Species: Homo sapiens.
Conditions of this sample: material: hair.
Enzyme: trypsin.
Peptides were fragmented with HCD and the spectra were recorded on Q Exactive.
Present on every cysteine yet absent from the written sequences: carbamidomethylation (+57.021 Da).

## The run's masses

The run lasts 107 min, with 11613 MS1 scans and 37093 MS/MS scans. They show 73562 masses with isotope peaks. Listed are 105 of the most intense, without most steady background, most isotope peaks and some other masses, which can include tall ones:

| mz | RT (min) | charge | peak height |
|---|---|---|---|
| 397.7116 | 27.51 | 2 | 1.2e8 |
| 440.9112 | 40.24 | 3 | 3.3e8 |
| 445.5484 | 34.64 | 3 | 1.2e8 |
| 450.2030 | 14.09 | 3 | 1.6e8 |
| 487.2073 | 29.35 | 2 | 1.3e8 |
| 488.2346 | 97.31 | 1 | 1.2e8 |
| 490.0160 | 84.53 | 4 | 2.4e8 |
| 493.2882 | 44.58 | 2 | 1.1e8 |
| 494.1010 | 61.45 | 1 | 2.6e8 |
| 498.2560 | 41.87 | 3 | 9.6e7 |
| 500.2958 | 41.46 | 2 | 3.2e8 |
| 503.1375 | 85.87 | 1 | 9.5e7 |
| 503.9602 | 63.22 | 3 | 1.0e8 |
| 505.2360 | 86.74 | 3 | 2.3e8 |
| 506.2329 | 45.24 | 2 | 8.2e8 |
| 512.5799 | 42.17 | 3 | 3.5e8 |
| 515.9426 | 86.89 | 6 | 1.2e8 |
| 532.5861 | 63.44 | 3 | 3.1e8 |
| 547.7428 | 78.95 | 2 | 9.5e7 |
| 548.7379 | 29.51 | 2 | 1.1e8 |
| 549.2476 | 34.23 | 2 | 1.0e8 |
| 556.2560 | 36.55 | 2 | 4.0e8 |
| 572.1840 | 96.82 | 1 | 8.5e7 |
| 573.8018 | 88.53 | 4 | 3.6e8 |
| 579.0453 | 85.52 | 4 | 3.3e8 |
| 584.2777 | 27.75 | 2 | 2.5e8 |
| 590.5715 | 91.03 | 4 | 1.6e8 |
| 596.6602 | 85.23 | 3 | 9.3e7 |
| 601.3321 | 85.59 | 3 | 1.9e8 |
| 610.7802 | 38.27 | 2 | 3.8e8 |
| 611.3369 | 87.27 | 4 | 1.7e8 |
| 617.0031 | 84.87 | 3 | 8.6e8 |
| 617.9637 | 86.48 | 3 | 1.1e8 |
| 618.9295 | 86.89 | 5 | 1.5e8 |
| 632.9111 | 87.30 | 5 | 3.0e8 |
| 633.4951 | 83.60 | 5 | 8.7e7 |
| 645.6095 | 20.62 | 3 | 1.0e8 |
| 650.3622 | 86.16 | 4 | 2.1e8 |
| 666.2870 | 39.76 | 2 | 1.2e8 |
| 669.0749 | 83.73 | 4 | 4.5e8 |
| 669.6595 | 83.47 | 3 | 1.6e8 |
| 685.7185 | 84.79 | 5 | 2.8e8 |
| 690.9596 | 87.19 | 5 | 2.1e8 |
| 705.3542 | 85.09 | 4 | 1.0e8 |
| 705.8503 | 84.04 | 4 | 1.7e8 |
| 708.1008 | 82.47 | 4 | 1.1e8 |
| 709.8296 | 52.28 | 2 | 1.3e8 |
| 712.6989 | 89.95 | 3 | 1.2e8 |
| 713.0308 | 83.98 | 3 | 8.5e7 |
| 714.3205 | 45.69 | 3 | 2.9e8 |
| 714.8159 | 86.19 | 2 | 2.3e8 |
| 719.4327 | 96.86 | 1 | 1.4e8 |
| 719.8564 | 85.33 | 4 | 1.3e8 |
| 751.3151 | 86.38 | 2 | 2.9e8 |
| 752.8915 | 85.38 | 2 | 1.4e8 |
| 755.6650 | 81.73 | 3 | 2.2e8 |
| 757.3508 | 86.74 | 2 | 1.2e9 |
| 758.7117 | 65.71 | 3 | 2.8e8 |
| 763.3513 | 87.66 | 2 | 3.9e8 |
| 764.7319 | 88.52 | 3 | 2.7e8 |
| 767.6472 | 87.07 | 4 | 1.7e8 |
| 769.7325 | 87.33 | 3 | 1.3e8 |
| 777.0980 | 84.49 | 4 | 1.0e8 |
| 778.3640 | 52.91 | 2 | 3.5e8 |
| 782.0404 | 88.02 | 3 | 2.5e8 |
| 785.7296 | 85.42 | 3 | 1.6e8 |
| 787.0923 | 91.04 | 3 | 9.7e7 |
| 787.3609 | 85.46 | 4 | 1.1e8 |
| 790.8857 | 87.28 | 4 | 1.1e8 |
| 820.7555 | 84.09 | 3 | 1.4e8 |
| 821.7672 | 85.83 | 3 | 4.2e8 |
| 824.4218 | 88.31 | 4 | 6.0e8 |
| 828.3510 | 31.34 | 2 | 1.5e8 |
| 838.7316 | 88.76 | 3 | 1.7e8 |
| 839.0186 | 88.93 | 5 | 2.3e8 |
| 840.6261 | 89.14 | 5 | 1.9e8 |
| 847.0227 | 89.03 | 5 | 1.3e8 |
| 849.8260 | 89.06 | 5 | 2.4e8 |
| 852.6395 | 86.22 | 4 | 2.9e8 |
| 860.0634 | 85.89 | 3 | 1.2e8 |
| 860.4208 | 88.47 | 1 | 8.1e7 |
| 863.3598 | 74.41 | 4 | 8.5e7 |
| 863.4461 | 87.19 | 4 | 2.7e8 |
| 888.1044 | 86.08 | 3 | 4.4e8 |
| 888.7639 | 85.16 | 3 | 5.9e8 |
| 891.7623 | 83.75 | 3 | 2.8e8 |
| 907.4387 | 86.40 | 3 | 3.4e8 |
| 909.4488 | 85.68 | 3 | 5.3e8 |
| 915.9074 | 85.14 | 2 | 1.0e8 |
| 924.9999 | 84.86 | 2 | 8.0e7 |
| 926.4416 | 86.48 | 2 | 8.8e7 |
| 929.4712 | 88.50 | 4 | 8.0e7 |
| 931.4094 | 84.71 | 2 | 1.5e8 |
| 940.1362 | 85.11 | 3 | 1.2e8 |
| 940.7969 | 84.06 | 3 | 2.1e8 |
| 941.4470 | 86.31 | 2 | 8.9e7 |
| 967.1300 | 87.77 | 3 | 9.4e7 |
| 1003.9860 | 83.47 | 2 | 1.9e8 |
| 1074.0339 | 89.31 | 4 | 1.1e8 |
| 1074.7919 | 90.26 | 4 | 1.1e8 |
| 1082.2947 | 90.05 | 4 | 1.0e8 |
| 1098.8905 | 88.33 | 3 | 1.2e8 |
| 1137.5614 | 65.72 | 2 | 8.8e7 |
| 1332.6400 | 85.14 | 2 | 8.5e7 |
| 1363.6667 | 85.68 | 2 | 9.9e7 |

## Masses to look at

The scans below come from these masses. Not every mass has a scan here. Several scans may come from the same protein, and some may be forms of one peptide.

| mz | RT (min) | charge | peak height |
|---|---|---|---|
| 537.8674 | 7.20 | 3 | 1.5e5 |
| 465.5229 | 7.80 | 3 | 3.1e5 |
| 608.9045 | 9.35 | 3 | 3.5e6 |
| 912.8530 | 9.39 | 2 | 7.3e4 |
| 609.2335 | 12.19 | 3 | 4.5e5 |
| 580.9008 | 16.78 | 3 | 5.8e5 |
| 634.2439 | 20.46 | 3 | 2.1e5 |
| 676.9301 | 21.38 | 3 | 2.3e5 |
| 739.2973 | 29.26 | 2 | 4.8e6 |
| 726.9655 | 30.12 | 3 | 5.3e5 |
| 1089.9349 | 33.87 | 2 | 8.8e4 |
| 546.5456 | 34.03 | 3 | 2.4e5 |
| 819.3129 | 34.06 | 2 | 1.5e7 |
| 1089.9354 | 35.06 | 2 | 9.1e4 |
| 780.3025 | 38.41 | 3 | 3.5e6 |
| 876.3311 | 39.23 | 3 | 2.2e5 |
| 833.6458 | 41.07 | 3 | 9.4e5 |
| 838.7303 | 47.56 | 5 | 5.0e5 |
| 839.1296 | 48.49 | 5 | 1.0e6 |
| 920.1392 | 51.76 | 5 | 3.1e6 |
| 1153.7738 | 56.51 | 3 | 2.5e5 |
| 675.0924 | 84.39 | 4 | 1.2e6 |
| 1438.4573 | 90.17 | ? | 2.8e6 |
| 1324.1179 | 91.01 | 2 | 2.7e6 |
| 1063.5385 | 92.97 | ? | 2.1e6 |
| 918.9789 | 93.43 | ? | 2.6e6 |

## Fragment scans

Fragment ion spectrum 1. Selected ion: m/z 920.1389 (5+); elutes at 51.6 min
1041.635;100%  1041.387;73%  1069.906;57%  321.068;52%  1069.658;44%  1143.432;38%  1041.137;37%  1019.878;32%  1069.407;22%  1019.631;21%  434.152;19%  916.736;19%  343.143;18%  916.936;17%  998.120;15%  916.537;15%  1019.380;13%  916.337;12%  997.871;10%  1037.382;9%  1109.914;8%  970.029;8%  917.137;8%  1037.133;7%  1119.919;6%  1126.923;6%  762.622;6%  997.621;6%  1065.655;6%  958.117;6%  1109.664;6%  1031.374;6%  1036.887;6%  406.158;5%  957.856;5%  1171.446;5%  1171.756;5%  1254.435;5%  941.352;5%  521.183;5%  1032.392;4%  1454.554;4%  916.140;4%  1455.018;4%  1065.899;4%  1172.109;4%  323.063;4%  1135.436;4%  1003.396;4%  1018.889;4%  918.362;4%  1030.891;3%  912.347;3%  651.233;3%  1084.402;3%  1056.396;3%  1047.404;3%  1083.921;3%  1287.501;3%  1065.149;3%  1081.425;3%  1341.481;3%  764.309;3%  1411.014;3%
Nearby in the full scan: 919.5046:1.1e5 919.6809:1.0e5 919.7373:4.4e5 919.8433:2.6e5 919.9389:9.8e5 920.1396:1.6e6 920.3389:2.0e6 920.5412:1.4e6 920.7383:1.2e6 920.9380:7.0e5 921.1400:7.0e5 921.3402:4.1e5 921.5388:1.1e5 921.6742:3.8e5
Ion assignments: y(17)++ (1143.432); y(17)+++ (762.622); y(19)++ +CK (1287.501); y(21)++ +SC (1411.014); y(22)+++ +S (970.029); y(24)+++ +CV (1056.396); b(2) +CC (321.068); b(3) +I (434.152); b(4) +S (521.183); a(3) (406.158); parent-H2O^5 (916.140); parent-NH3^5 (916.337); parent-NH3^5 isotope (916.537); parent-NH3^5 2nd isotope (916.736); parent-NH3^5 3rd isotope (916.936)
Best candidate: CCISSCCRPSCCVSSCCKPQCCQSMCCQPTCCRPR with an M+2 precursor - probable, 90%
Source protein: Keratin-associated protein 4-11 (KRTAP4-11, Q9BYQ6) (or a close relative)

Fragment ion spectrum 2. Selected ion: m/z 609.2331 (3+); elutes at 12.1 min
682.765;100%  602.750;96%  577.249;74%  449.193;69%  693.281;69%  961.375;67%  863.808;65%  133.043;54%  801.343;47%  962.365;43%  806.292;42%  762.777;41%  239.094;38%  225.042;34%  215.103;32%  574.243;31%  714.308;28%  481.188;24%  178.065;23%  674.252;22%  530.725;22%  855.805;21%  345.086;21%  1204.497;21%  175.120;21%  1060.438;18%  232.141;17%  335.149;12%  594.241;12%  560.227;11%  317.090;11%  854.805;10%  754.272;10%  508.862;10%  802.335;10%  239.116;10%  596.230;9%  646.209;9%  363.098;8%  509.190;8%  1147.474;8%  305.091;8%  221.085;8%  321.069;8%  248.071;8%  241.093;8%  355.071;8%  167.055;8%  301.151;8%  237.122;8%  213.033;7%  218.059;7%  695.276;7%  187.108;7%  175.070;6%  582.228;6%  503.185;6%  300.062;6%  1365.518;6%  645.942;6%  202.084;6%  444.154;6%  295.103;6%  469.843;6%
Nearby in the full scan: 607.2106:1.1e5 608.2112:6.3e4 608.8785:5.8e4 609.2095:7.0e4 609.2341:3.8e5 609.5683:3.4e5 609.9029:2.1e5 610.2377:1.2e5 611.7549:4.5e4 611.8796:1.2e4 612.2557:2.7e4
Ion assignments: y(1) +R (175.120); y(2) +G (232.141); y(4) +GC (449.193); y(5) +Q (577.249); y(6) +H (714.308); y(7) +S (801.343); y(8) +C (961.375); y(8)++ (481.188); y(9) +V (1060.438); y(9)++ (530.725); y(10) +S (1147.474); y(10)++ (574.243); y(11) +G (1204.497); y(11)++ (602.750); y(12)++ +C (682.765); y(13)++ +C (762.777); y(14)++ +S (806.292); y(15)++ +N(+0.98) (863.808); b(2) +VN(+0.98) (215.103); y(5)-NH3 (560.227); y(11)-NH3++ (594.241); y(12)-NH3++ (674.252); y(13)-NH3++ (754.272); y(15)-H2O++ (854.805); b(4)-H2O (444.154); a(2) (187.108); internal CG (218.059); internal SC (248.071); internal CGS (305.091); internal CC (321.069); internal N(+0.98)SC-H2O (345.086); internal N(+0.98)SC (363.098); immonium C(cam) (133.043)
Best candidate: VN(+0.98)SCCGSVCSHQGCGR - secure, 99%
Source protein: Keratin-associated protein 4-11 (KRTAP4-11, Q9BYQ6) (or a close relative)

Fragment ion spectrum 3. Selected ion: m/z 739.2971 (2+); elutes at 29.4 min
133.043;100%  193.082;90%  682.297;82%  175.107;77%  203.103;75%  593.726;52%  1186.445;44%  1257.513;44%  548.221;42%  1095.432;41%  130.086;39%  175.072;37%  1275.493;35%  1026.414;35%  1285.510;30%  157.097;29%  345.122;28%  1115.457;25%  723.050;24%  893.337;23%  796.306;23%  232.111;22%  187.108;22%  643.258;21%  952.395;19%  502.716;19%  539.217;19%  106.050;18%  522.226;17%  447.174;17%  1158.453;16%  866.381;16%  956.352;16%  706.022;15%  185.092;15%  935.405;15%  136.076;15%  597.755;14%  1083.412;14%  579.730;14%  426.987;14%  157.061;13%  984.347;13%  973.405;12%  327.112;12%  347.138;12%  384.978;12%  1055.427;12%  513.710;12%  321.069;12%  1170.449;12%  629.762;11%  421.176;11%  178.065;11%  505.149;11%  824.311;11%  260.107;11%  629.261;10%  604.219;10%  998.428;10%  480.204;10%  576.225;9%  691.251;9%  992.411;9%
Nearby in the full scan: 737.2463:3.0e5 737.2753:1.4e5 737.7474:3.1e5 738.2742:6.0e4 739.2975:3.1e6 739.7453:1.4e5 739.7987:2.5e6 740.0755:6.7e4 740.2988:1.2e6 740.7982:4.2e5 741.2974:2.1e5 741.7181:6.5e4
Ion assignments: y(1) +S (106.050); y(2) +S (193.082); y(8) (952.395); y(10) +YC (1275.493); b(2) +TT (203.103); b(5) +YCR (682.297); b(7) +PS (866.381); b(8) +C (1026.414); b(8)++ (513.710); b(9) +C (1186.445); b(9)++ (593.726); b(10) +V (1285.510); b(10)++ (643.258); y(2)-H2O (175.072); b(2)-H2O (185.092); a(2) (175.107); a(9) (1158.453); a(10) (1257.513); internal VS (187.108); internal CV-CO (232.111); internal CV (260.107); internal CC (321.069); internal PSC-H2O (327.112); internal PSC (345.122); internal CVS (347.138); internal YCR (480.204); internal PSCC (505.149); internal PSCCV (604.219); internal PSCCVS (691.251); immonium C(cam) (133.043); immonium Y (136.076)
Best candidate: TTYCRPSCCVSS - secure, 98%
Source protein: Keratin-associated protein 4-11 (KRTAP4-11, Q9BYQ6) (or a close relative)

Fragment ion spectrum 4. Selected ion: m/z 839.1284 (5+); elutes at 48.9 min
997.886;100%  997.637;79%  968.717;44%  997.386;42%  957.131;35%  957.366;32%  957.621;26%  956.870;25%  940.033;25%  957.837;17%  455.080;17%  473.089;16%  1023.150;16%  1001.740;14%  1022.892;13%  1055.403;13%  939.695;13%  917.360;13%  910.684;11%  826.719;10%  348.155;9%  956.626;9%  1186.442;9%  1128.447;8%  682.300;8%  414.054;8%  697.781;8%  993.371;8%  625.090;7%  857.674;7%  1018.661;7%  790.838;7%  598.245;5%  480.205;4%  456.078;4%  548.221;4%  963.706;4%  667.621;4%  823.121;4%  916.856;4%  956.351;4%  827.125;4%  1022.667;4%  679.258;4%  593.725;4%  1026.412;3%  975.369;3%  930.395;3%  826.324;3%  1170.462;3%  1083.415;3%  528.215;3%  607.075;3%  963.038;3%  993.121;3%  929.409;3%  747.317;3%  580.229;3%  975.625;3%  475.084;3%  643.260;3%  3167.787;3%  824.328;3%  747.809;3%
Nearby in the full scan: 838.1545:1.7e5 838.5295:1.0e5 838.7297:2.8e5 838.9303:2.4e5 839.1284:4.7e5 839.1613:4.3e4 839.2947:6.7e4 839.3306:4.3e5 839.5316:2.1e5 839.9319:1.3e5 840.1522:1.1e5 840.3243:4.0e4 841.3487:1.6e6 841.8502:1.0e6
Ion assignments: y(10)++ (697.781); y(11)++ +V (747.317); y(12)++ +S (790.838); y(19)+++ (857.674); y(21)+++ +SC (940.033); y(24)+++ +CVS (1055.403); b(5) (682.300); b(8) +PSC (1026.412); b(9) +C (1186.442); b(9)++ (593.725); b(10)++ +V (643.260); y(7)-NH3 (929.409); b(3)-H2O (348.155)
Best candidate: TTYCRPSCCVSSCCRPQCCQ(+0.98)SVCCQPTCCRPR with an M+2 precursor - uncertain, 40% / TTYCRPSCCVSSCCRPQ(+0.98)CCQSVCCQPTCCRPR with an M+2 precursor - outside chance, 25% / TTYCRPSCCVSSCCRPQCCQSVCCQPTCCRPR with an M+3 precursor - outside chance, 25%
A deamidated peptide is hard to tell from a heavier isotope of the unmodified one.
Source protein: Keratin-associated protein 4-11 (KRTAP4-11, Q9BYQ6) (or a close relative)

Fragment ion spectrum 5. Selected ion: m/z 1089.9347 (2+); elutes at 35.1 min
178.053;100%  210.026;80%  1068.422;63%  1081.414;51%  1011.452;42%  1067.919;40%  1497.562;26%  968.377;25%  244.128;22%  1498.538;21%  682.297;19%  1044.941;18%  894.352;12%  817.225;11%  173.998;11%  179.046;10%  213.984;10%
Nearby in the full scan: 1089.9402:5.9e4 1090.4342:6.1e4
Ion assignments: y(2) +PQ (244.128); y(7) (894.352); y(12) (1497.562); b(5) (682.297); b(15)++ (968.377); parent-NH3++ (1081.414)
Best candidate: TTYCRPSCCVSSCCRPQ - uncertain, 60%
Source protein: Keratin-associated protein 4-11 (KRTAP4-11, Q9BYQ6) (or a close relative), if the peptide is right

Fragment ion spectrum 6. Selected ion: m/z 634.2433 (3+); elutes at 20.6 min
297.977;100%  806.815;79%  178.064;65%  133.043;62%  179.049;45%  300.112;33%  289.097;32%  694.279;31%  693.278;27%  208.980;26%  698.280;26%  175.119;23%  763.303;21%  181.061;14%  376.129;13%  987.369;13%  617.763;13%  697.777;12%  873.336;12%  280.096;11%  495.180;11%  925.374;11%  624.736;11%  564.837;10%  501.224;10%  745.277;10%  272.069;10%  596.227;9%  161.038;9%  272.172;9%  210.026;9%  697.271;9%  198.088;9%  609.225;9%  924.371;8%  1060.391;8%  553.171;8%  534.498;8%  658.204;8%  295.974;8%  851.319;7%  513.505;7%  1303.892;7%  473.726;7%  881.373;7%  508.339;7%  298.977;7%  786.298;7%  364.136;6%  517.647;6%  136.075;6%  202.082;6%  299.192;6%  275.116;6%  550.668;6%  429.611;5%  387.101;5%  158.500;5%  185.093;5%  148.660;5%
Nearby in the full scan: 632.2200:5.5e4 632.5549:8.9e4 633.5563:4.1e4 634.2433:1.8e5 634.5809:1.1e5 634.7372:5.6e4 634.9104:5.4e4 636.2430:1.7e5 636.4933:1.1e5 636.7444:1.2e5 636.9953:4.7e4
Ion assignments: y(1) +R (175.119); y(2) +P (272.172); y(7)++ (473.726); y(9)++ +CQ (617.763); y(10)++ +C (697.777); y(11)++ +M (763.303); y(12)++ +S (806.815); b(2) +CQ (289.097); b(3) +S (376.129); b(2)-NH3 (272.069); a(1) (133.043)
Best candidate: CQSMCCQPTCCRPR - secure, 99%
Source protein: Keratin-associated protein 4-11 (KRTAP4-11, Q9BYQ6) (or a close relative)

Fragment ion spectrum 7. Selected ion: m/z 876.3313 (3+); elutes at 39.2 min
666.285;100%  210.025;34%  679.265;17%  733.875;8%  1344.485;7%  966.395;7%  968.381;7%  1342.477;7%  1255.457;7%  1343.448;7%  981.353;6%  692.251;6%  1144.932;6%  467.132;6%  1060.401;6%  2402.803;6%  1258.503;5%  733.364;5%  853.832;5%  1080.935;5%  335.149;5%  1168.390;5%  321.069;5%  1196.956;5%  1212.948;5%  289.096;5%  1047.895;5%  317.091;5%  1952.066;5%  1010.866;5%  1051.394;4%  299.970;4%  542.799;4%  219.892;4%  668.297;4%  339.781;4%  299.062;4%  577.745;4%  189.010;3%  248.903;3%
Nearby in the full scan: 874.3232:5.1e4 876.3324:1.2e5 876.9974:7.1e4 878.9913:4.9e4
Ion assignments: y(3) +CCQ (467.132); y(5) +PQ (692.251); y(8) +CCR (1168.390); y(9) +S (1255.457); y(10) +S (1342.477); y(16)++ (1051.394); y(18)++ +YC (1212.948); b(15)++ (968.381); b(17)++ +PQ (1080.935); y(2)-H2O (289.096)
Best candidate: TTYCRPSCCVSSCCRPQCCQ - probable, 90%
Source protein: Keratin-associated protein 4-11 (KRTAP4-11, Q9BYQ6) (or a close relative)

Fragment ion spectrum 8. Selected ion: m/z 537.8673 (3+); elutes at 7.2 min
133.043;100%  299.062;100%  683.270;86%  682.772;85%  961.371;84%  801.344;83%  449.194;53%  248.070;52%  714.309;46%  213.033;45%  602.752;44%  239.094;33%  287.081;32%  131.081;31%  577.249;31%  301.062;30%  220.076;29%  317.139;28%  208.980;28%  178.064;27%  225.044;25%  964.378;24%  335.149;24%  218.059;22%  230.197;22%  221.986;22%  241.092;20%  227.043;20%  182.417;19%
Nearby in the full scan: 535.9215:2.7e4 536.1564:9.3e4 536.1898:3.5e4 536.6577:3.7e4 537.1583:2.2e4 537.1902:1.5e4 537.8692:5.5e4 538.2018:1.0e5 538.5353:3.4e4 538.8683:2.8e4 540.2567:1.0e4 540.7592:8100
Against scan 2, the neutral mass is about 214.10 Da lighter. Shared peaks include scan 2's y(4), y(5), y(6), y(7), y(8), y(11)++ and y(12)++.
Ion assignments: y(4) (449.194); y(5) +Q (577.249); y(6) +H (714.309); y(7) +S (801.344); y(8) +C (961.371); y(11)++ +GSV (602.752); y(12)++ +C (682.772); b(2) +SC (248.070); a(2) (220.076); internal CG (218.059); immonium C(cam) (133.043); y(12)++ isotope (683.270)
Best candidate: SCCGSVCSHQGCGR - secure, 99%
Source protein: Keratin-associated protein 4-11 (KRTAP4-11, Q9BYQ6) (or a close relative)

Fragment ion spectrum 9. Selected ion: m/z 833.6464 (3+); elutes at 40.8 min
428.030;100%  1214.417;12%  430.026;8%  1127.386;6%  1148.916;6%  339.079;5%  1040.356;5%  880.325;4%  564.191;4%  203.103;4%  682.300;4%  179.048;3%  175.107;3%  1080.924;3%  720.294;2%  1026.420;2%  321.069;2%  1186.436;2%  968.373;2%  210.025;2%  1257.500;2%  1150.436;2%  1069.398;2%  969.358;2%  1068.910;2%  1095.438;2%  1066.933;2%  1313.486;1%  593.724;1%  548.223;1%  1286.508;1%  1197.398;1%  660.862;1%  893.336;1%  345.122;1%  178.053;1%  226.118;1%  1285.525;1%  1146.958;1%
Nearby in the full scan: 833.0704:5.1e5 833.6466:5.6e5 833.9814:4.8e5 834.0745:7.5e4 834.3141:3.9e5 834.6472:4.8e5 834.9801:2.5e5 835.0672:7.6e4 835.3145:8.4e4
Relative to scan 7, this peptide measures about 128.05 Da lighter. The peaks in common include that scan's b(15)++ and b(17)++. Moved by the same mass: scan 7's y(3) to 339.079 (y(2) here), y(5) to 564.191 (y(4) here), y(8) to 1040.356 (y(7) here), y(9) to 1127.386 (y(8) here), y(10) to 1214.417 (y(9) here).
Ion assignments: y(1) +C (179.048); y(2) +C (339.079); y(4) +PQ (564.191); y(5) +R (720.294); y(6) +C (880.325); y(7) +C (1040.356); y(8) +S (1127.386); y(9) +S (1214.417); y(10) +V (1313.486); y(17)++ (1148.916); b(2) +TT (203.103); b(5) +YCR (682.300); b(8) +PSC (1026.420); b(9) +C (1186.436); b(9)++ (593.724); b(10) +V (1285.525); b(15)++ (968.373); b(17)++ +PQ (1080.924); y(2)-H2O (321.069); y(9)-NH3 (1197.398); a(2) (175.107); internal PSC (345.122)
Best candidate: TTYCRPSCCVSSCCRPQCC - secure, 98%
Source protein: Keratin-associated protein 4-11 (KRTAP4-11, Q9BYQ6) (or a close relative)

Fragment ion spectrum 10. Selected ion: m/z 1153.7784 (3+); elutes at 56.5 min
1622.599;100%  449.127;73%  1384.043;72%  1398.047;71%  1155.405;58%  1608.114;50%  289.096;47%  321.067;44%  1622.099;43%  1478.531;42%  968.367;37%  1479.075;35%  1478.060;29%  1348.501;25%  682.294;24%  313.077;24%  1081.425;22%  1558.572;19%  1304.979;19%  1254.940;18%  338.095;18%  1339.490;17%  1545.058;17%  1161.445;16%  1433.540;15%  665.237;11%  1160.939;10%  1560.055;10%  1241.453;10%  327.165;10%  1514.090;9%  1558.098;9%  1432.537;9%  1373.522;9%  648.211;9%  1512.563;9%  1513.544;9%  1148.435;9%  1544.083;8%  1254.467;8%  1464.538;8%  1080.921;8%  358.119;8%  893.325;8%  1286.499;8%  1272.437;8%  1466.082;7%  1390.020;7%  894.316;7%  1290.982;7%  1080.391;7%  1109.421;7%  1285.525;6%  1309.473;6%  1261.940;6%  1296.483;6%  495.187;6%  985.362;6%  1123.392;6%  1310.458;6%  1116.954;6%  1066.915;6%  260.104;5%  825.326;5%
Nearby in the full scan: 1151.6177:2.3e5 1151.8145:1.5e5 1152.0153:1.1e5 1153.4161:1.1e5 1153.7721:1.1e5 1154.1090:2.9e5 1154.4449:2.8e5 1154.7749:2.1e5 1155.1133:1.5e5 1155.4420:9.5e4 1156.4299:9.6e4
Relative to scan 9, this peptide measures about 960.40 Da heavier. The peaks in common include that scan's b(5), b(10), b(15)++ and b(17)++.
Ion assignments: y(5) (665.237); b(5) (682.294); b(10) (1285.525); b(15)++ (968.367); b(17)++ +PQ (1080.921); b(18)++ +C (1160.939); b(20)++ +CQ (1304.979); b(21)++ +S (1348.501); b(22)++ +V (1398.047); b(23)++ +C (1478.060); b(24)++ +C (1558.098); b(25)++ +Q (1622.099); y(3)-H2O (327.165); y(5)-NH3 (648.211); b(20)-NH3++ (1296.483); b(21)-H2O++ (1339.490); internal QCC (449.127); b(18)++ isotope (1161.445); b(25)++ isotope (1622.599)
Best candidate: TTYCRPSCCVSSCCRPQCCQSVCCQPT - probable, 90%
Source protein: Keratin-associated protein 4-11 (KRTAP4-11, Q9BYQ6) (or a close relative)

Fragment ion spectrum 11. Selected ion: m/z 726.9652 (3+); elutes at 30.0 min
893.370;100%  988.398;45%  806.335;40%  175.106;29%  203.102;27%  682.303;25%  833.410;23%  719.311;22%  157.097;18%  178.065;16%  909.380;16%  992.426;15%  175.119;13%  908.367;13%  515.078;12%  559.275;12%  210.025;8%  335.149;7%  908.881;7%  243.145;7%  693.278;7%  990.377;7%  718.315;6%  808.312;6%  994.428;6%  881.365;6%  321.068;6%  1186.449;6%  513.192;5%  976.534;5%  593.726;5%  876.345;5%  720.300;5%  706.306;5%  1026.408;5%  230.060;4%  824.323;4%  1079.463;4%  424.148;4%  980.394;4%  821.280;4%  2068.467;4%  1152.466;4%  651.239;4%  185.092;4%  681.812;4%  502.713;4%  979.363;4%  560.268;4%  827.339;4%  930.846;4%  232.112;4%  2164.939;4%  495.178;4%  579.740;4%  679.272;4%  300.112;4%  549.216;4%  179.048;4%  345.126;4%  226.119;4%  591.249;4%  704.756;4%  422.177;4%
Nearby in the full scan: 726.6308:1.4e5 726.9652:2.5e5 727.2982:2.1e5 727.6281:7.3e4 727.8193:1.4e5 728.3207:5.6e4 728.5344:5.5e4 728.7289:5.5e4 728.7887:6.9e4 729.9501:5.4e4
Compared with scan 9, this peptide measures about 320.04 Da lighter. Recurring here: that scan's b(2), b(5), b(8), b(9) and b(9)++. Shifted by that mass: scan 9's y(6) to 560.268 (y(4) here), y(7) to 720.300 (y(5) here).
Ion assignments: y(4) (560.268); y(5) +C (720.300); y(13)++ (827.339); y(16)+++ +TYC (693.278); b(2) +TT (203.102); b(5) +YCR (682.303); b(8) +PSC (1026.408); b(9) +C (1186.449); b(9)++ (593.726); y(2)-H2O (226.119); y(7)-H2O (876.345); b(2)-H2O (185.092); a(2) (175.106)
Best candidate: TTYCRPSCCVSSCCRPQ - probable, 85%
Source protein: Keratin-associated protein 4-11 (KRTAP4-11, Q9BYQ6) (or a close relative)

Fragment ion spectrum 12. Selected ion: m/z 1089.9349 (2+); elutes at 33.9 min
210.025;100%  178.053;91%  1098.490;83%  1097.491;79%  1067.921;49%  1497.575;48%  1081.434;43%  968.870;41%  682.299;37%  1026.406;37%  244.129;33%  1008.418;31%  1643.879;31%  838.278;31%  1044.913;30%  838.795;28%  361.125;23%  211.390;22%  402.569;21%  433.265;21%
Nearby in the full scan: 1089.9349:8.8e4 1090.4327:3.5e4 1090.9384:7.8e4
Against scan 9, the neutral mass is about 320.06 Da lighter. The peaks in common include that scan's b(5) and b(8). Shifted by that mass: that scan's y(4) to 244.129 (y(2) here).
Ion assignments: y(2) +PQ (244.129); y(12) (1497.575); b(5) (682.299); b(8) +PSC (1026.406); b(8)-H2O (1008.418); parent-NH3++ (1081.434)
Best candidate: TTYCRPSCCVSSCCRPQ - uncertain, 60%
Source protein: Keratin-associated protein 4-11 (KRTAP4-11, Q9BYQ6) (or a close relative), if the peptide is right

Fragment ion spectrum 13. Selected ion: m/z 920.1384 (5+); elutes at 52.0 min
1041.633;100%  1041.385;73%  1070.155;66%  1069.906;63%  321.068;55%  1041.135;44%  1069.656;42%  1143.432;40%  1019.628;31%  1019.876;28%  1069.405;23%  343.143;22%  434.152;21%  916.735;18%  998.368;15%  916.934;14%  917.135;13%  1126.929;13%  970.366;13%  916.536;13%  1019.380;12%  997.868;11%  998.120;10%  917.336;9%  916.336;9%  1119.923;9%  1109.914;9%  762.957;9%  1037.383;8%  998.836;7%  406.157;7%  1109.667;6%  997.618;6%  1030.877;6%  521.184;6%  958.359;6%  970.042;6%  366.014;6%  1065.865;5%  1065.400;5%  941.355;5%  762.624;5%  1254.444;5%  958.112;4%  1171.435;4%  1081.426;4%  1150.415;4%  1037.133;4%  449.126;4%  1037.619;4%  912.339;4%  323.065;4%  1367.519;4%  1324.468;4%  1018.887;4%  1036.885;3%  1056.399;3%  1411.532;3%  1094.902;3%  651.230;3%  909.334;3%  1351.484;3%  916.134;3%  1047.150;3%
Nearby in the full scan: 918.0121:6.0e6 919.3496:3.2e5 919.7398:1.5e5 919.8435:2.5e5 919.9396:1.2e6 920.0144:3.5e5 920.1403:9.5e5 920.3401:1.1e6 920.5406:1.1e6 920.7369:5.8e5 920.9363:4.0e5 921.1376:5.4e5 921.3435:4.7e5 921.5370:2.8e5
Ion assignments: y(15)++ (1030.877); y(16)++ +Q (1094.902); y(17)++ +P (1143.432); y(17)+++ (762.624); y(20)++ +CCK (1367.519); y(24)+++ (1056.399); b(2) +CC (321.068); b(3) +I (434.152); b(4) +S (521.184); a(3) (406.157); parent-H2O^5 (916.134); parent-NH3^5 (916.336); y(17)+++ isotope (762.957); parent-NH3^5 isotope (916.536); parent-NH3^5 2nd isotope (916.735); parent-NH3^5 3rd isotope (916.934)
Best candidate: CCISSCCRPSCCVSSCCKPQCCQSMCCQPTCCRPR with an M+2 precursor - probable, 90%
Source protein: Keratin-associated protein 4-11 (KRTAP4-11, Q9BYQ6) (or a close relative)

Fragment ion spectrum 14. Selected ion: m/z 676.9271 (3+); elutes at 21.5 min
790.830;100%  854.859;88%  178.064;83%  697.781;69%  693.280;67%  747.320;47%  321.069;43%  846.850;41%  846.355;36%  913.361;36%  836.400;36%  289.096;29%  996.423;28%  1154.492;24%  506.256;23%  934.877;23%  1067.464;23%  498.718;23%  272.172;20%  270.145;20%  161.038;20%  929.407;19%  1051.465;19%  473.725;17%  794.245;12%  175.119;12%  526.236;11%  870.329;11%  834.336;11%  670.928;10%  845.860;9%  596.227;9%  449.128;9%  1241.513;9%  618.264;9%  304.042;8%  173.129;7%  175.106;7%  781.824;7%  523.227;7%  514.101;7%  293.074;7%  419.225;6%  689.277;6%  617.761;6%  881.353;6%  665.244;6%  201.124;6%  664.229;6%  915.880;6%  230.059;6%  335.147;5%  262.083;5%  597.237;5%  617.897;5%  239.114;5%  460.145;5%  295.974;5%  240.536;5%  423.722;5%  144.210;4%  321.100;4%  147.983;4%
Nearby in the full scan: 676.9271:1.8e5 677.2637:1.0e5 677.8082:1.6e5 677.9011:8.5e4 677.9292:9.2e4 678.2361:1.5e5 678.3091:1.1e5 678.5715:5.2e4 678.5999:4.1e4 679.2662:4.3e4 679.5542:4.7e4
Ion assignments: y(1) +R (175.119); y(2) +P (272.172); y(7)++ (473.725); y(9)++ +CQ (617.761); y(10)++ +C (697.781); y(11)++ +V (747.320); y(12)++ +S (790.830); y(13)++ +Q (854.859); y(14)++ +C (934.877); b(2) +CC (321.069); b(3) +Q (449.128); y(7)-NH3 (929.407); y(10)-NH3++ (689.277); y(12)-H2O++ (781.824); y(13)-H2O++ (845.860); y(13)-NH3++ (846.355); a(2) (293.074); parent-H2O+++ (670.928); internal TC (262.083); internal CQ (289.096); y(9)++ isotope (618.264); y(13)-NH3++ isotope (846.850)
Best candidate: CCQSVCCQPTCCRPR - secure, 99%
Source protein: Keratin-associated protein 4-11 (KRTAP4-11, Q9BYQ6) (or a close relative)

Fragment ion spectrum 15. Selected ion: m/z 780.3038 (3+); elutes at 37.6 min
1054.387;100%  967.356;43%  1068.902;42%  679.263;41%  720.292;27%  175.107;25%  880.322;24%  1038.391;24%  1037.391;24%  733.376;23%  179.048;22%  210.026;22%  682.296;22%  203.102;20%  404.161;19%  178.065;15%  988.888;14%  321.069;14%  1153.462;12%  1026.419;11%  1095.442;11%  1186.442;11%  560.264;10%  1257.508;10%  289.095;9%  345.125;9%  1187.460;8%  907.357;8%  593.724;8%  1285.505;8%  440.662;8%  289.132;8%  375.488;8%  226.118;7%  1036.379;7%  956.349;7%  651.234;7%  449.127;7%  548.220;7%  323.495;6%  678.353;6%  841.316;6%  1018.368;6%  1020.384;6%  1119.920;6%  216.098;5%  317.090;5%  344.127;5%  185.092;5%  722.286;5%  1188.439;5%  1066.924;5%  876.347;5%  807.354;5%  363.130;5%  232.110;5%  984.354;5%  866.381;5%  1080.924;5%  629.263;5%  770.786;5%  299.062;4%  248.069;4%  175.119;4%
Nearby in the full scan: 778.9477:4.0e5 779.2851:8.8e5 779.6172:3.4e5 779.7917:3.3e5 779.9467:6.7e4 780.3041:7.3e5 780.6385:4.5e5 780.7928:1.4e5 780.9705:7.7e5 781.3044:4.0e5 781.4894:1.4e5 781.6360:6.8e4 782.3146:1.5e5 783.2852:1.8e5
Compared with scan 11, the neutral mass is about 160.02 Da heavier. The peaks in common include scan 11's b(2), b(5), b(8), b(9) and b(9)++. Moved by the same mass, divided by the ion's charge: scan 11's y(4) to 720.292 (y(5) here), y(5) to 880.322 (y(6) here), y(13)++ to 907.357 (y(14)++ here).
Ion assignments: y(1) +C (179.048); y(3) +PQ (404.161); y(4) +R (560.264); y(5) +C (720.292); y(6) +C (880.322); y(6)++ (440.662); y(7) +S (967.356); y(8) +S (1054.387); y(9) +V (1153.462); y(14)++ (907.357); y(16)++ +YC (1068.902); b(2) +TT (203.102); b(5) +YCR (682.296); b(7) +PS (866.381); b(8) +C (1026.419); b(9) +C (1186.442); b(9)++ (593.724); b(10) +V (1285.505); b(17)++ (1080.924); y(2)-H2O (289.095); y(8)-H2O (1036.379); b(2)-H2O (185.092); a(2) (175.107); a(10) (1257.508); internal PQ (226.118); internal SC (248.069); internal CC (321.069); internal PSC (345.125)
Best candidate: TTYCRPSCCVSSCCRPQC - secure, 98%
Source protein: Keratin-associated protein 4-11 (KRTAP4-11, Q9BYQ6) (or a close relative)

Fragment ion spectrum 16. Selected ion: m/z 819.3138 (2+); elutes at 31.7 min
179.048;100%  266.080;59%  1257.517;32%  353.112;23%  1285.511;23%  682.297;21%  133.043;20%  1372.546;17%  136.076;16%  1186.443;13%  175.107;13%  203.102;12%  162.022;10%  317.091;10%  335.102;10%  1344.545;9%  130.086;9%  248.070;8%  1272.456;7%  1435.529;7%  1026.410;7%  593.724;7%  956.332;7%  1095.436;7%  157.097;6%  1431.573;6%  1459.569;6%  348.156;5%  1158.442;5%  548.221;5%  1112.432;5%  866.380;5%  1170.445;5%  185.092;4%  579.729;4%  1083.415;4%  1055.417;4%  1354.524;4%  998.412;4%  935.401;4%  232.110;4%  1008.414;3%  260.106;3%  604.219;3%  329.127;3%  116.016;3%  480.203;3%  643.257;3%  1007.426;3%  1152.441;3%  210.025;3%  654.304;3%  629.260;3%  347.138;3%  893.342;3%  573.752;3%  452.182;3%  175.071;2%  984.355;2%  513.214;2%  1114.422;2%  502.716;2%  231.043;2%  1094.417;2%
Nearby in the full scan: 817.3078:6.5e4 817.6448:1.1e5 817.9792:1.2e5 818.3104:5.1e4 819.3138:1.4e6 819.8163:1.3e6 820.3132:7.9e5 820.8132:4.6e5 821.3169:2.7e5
Relative to scan 3, the neutral mass is about 160.03 Da heavier. Shared peaks include that scan's b(2), b(5), b(7), b(8), b(9), b(9)++, b(10) and b(10)++. Shifted by that mass: that scan's y(1) to 266.080 (y(2) here), y(2) to 353.112 (y(3) here), y(8) to 1112.432 (y(9) here), y(10) to 1435.529 (y(11) here).
Ion assignments: y(1) +C (179.048); y(2) +S (266.080); y(3) +S (353.112); y(4) +V (452.182); y(8) (956.332); y(9) +R (1112.432); y(10) +C (1272.456); y(11) +Y (1435.529); b(2) +TT (203.102); b(5) +YCR (682.297); b(7) +PS (866.380); b(8) +C (1026.410); b(9) +C (1186.443); b(9)++ (593.724); b(10) +V (1285.511); b(10)++ (643.257); b(11) +S (1372.546); b(12) +S (1459.569); y(2)-H2O (248.070); y(3)-H2O (335.102); y(9)-H2O (1094.417); b(2)-H2O (185.092); b(3)-H2O (348.156); b(8)-H2O (1008.414); b(11)-H2O (1354.524); a(2) (175.107); a(5) (654.304); a(8) (998.412); a(9) (1158.442); a(10) (1257.517); a(11) (1344.545); a(12) (1431.573); internal SS (175.071); internal CV-CO (232.110); internal CV (260.106); internal CVS-H2O (329.127); internal CVS (347.138); internal YCR (480.203); internal PSCCV (604.219); immonium C(cam) (133.043); immonium Y (136.076)
Best candidate: TTYCRPSCCVSSC - secure, 99%
Source protein: Keratin-associated protein 4-11 (KRTAP4-11, Q9BYQ6) (or a close relative)

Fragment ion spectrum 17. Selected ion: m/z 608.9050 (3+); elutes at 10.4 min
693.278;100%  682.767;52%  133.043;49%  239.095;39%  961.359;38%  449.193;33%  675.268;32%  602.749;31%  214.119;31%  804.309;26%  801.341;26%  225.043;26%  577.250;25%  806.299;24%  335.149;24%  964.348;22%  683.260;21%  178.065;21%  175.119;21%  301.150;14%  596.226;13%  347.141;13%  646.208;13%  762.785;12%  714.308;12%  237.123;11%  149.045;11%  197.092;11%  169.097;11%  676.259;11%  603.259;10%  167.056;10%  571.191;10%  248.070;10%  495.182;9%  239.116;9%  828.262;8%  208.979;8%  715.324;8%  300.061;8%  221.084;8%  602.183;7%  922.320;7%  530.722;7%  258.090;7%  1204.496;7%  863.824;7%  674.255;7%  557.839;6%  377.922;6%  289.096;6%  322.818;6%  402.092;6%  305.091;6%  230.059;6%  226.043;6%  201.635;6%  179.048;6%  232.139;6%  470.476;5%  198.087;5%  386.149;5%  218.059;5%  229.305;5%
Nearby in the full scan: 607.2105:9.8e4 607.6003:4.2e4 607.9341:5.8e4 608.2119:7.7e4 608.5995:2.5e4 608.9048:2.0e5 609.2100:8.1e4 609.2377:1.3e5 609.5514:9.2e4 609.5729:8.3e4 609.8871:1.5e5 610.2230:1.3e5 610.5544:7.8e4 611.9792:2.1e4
Relative to scan 2, this peptide measures about 0.98 Da lighter. Shared peaks include that scan's y(7), y(8), y(9)++, y(11), y(11)++, y(12)++, y(13)++ and y(14)++. Shifted by that mass: that scan's b(2) to 214.119.
Ion assignments: y(1) +R (175.119); y(2) +G (232.139); y(4) +GC (449.193); y(5) +Q (577.250); y(6) +H (714.308); y(7) +S (801.341); y(8) +C (961.359); y(9)++ +V (530.722); y(11) +GS (1204.496); y(11)++ (602.749); y(12)++ +C (682.767); y(13)++ +C (762.785); y(14)++ +S (806.299); b(2) +VN (214.119); b(3) +S (301.150); y(12)-NH3++ (674.255); b(2)-NH3 (197.092); internal CGS (305.091); immonium C(cam) (133.043)
Best candidate: VNSCCGSVCSHQGCGR - secure, 99%
Source protein: Keratin-associated protein 4-11 (KRTAP4-11, Q9BYQ6) (or a close relative)

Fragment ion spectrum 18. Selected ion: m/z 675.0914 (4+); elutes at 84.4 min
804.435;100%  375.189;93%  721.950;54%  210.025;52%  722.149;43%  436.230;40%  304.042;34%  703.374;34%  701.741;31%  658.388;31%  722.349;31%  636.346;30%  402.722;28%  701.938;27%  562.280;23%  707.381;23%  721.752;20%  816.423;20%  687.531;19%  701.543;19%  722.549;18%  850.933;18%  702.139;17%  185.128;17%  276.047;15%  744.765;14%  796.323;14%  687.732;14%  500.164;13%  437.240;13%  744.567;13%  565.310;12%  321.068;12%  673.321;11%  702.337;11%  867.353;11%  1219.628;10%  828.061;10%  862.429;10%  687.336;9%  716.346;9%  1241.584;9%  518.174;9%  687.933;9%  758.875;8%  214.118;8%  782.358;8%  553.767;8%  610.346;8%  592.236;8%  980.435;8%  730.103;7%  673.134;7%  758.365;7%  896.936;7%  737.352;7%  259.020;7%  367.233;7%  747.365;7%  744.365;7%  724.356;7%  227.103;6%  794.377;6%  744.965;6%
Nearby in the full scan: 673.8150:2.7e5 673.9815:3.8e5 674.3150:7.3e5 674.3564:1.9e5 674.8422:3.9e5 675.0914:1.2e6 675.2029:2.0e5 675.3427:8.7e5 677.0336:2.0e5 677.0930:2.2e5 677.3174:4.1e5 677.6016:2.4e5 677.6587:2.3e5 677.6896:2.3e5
Ion assignments: y(4) (565.310); y(5) +A (636.346); y(6) +A (707.381); y(7) +P (804.435); y(7)++ (402.722); b(2) +AL (185.128); b(11)++ (610.346); b(13)++ +EG (703.374); b(15)++ +PE (816.423); b(4)-H2O (367.233)
Best candidate: ALVTVHVRDLDEGPECTPAAQYVR with an M+1 precursor - probable, 90%
Source protein: Desmocollin-3 (DSC3, Q14574)

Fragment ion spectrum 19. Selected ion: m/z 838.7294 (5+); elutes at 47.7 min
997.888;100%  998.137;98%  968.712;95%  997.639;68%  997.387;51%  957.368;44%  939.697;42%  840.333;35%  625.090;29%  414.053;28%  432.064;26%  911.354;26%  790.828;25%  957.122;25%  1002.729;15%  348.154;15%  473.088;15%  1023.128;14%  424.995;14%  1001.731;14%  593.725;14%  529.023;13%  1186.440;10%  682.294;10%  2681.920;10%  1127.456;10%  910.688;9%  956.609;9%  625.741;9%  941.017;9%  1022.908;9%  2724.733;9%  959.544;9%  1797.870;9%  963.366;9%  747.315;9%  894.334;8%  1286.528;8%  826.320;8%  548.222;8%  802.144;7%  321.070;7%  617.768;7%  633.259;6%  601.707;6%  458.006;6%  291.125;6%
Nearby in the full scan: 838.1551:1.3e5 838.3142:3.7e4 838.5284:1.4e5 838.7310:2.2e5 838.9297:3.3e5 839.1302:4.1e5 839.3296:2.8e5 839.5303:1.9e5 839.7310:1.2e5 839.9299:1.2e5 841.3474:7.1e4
Ion assignments: y(9)++ (617.768); y(11)++ +VC (747.315); y(12)++ +S (790.828); y(17)++ (1127.456); y(20)+++ +CCR (910.688); y(21)+++ +S (939.697); y(22)+++ +S (968.712); y(23)+++ +V (1001.731); b(5) (682.294); b(9) (1186.440); b(9)++ (593.725); b(3)-H2O (348.154)
Best candidate: TTYCRPSCCVSSCCRPQCCQSVCCQPTCCRPR with an M+1 precursor - probable, 90%
Source protein: Keratin-associated protein 4-11 (KRTAP4-11, Q9BYQ6) (or a close relative)

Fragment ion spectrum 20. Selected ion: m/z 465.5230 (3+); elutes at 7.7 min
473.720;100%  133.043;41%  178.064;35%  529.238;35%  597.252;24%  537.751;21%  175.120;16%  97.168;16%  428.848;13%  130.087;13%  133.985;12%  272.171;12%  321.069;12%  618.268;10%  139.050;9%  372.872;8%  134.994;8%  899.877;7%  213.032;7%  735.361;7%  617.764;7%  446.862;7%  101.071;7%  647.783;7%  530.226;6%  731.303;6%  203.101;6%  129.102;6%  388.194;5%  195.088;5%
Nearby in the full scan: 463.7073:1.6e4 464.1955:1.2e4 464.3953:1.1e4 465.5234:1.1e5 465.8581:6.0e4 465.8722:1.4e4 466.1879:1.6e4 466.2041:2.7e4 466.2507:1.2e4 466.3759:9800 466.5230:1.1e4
Compared with scan 6, this peptide measures about 506.16 Da lighter. The peaks in common include scan 6's y(1), y(2), y(7)++ and y(9)++.
Ion assignments: y(1) +R (175.120); y(2) +P (272.171); y(7)++ (473.720); y(8)++ +Q (537.751); y(9)++ +C (617.764); b(2) +CC (321.069); y(5)-NH3 (731.303); y(8)-NH3++ (529.238); a(1) (133.043); immonium Q (101.071); y(9)++ isotope (618.268)
Best candidate: CCQPTCCRPR - secure, 99%
Source protein: Keratin-associated protein 4-11 (KRTAP4-11, Q9BYQ6) (or a close relative)

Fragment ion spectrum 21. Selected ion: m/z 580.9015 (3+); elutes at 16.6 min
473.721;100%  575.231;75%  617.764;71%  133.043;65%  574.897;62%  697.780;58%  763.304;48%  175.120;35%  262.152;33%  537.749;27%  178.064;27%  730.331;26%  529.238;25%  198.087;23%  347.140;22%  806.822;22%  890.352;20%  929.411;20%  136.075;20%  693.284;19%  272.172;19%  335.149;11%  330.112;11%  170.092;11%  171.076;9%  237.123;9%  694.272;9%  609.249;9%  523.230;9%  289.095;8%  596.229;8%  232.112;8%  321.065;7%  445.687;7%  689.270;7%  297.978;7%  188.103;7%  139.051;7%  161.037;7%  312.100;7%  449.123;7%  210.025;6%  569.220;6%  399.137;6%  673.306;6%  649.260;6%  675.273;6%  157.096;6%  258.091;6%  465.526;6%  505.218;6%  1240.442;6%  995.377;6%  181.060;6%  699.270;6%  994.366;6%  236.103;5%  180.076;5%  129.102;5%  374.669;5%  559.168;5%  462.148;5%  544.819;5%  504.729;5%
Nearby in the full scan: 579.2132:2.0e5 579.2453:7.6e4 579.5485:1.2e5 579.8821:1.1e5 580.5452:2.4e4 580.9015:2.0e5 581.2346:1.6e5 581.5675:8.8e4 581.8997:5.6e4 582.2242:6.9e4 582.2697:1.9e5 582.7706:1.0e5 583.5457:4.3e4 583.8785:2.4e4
Relative to scan 6, the neutral mass is about 160.03 Da lighter. The peaks in common include scan 6's y(1), y(2), y(7)++, y(9)++, y(10)++, y(11)++ and y(12)++.
Ion assignments: y(1) +R (175.120); y(2) +P (272.172); y(5)++ +CCR (374.669); y(7)++ +PT (473.721); y(8)++ +Q (537.749); y(9)++ +C (617.764); y(10)++ +C (697.780); y(10)+++ (465.526); y(11)++ +M (763.304); y(12)++ +S (806.822); b(3) +QSM (347.140); y(7)-NH3 (929.411); y(8)-NH3++ (529.238); y(9)-NH3++ (609.249); y(10)-NH3++ (689.270); b(2)-H2O (198.087); b(3)-NH3 (330.112); a(2) (188.103); parent-H2O+++ (574.897); parent-NH3+++ (575.231); internal CQ (289.095); internal PTCCR (675.273); immonium C(cam) (133.043)
Best candidate: QSMCCQPTCCRPR - secure, 99%
Source protein: Keratin-associated protein 4-11 (KRTAP4-11, Q9BYQ6) (or a close relative)

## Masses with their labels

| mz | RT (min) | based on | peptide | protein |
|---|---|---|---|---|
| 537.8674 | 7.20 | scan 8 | SCCGSVCSHQGCGR | KRTAP4-11 (or a close relative) |
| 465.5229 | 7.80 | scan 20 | CCQPTCCRPR | KRTAP4-11 (or a close relative) |
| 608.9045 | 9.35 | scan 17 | VNSCCGSVCSHQGCGR | KRTAP4-11 (or a close relative) |
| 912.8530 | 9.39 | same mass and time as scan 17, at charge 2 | VNSCCGSVCSHQGCGR | KRTAP4-11 (or a close relative) |
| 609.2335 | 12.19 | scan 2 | VN(+0.98)SCCGSVCSHQGCGR | KRTAP4-11 (or a close relative) |
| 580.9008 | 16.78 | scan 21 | QSMCCQPTCCRPR | KRTAP4-11 (or a close relative) |
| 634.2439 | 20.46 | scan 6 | CQSMCCQPTCCRPR | KRTAP4-11 (or a close relative) |
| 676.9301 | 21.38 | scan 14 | CCQSVCCQPTCCRPR | KRTAP4-11 (or a close relative) |
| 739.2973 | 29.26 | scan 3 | TTYCRPSCCVSS | KRTAP4-11 (or a close relative) |
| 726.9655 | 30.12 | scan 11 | TTYCRPSCCVSSCCRPQ | KRTAP4-11 (or a close relative) |
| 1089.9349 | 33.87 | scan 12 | TTYCRPSCCVSSCCRPQ (uncertain) | KRTAP4-11 (or a close relative), if the peptide is right |
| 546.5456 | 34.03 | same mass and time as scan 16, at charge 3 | TTYCRPSCCVSSC | KRTAP4-11 (or a close relative) |
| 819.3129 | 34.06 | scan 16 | TTYCRPSCCVSSC | KRTAP4-11 (or a close relative) |
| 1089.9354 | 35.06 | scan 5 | TTYCRPSCCVSSCCRPQ (uncertain) | KRTAP4-11 (or a close relative), if the peptide is right |
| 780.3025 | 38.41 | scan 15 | TTYCRPSCCVSSCCRPQC | KRTAP4-11 (or a close relative) |
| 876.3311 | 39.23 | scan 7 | TTYCRPSCCVSSCCRPQCCQ | KRTAP4-11 (or a close relative) |
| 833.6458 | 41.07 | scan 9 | TTYCRPSCCVSSCCRPQCC | KRTAP4-11 (or a close relative) |
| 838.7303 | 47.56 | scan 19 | TTYCRPSCCVSSCCRPQCCQSVCCQPTCCRPR with an M+1 precursor | KRTAP4-11 (or a close relative) |
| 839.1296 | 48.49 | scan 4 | TTYCRPSCCVSSCCRPQCCQ(+0.98)SVCCQPTCCRPR with an M+2 precursor (uncertain) | KRTAP4-11 (or a close relative) |
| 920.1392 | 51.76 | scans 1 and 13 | CCISSCCRPSCCVSSCCKPQCCQSMCCQPTCCRPR with an M+2 precursor | KRTAP4-11 (or a close relative) |
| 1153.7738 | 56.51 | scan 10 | TTYCRPSCCVSSCCRPQCCQSVCCQPT | KRTAP4-11 (or a close relative) |
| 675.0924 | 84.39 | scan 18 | ALVTVHVRDLDEGPECTPAAQYVR with an M+1 precursor | DSC3 |
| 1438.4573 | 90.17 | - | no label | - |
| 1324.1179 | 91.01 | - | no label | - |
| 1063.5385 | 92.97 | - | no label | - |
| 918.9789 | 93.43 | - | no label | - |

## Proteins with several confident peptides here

- Scans 1, 2, 3, 4, 6, 7, 8, 9, 10, 11, 13, 14, 15, 16, 17, 19, 20 and 21: 15 peptides of Keratin-associated protein 4-11 (KRTAP4-11, Q9BYQ6). These scans cover residues 2-17 and 37-103 of its 195 residues. Scans 5 and 12 may belong here too.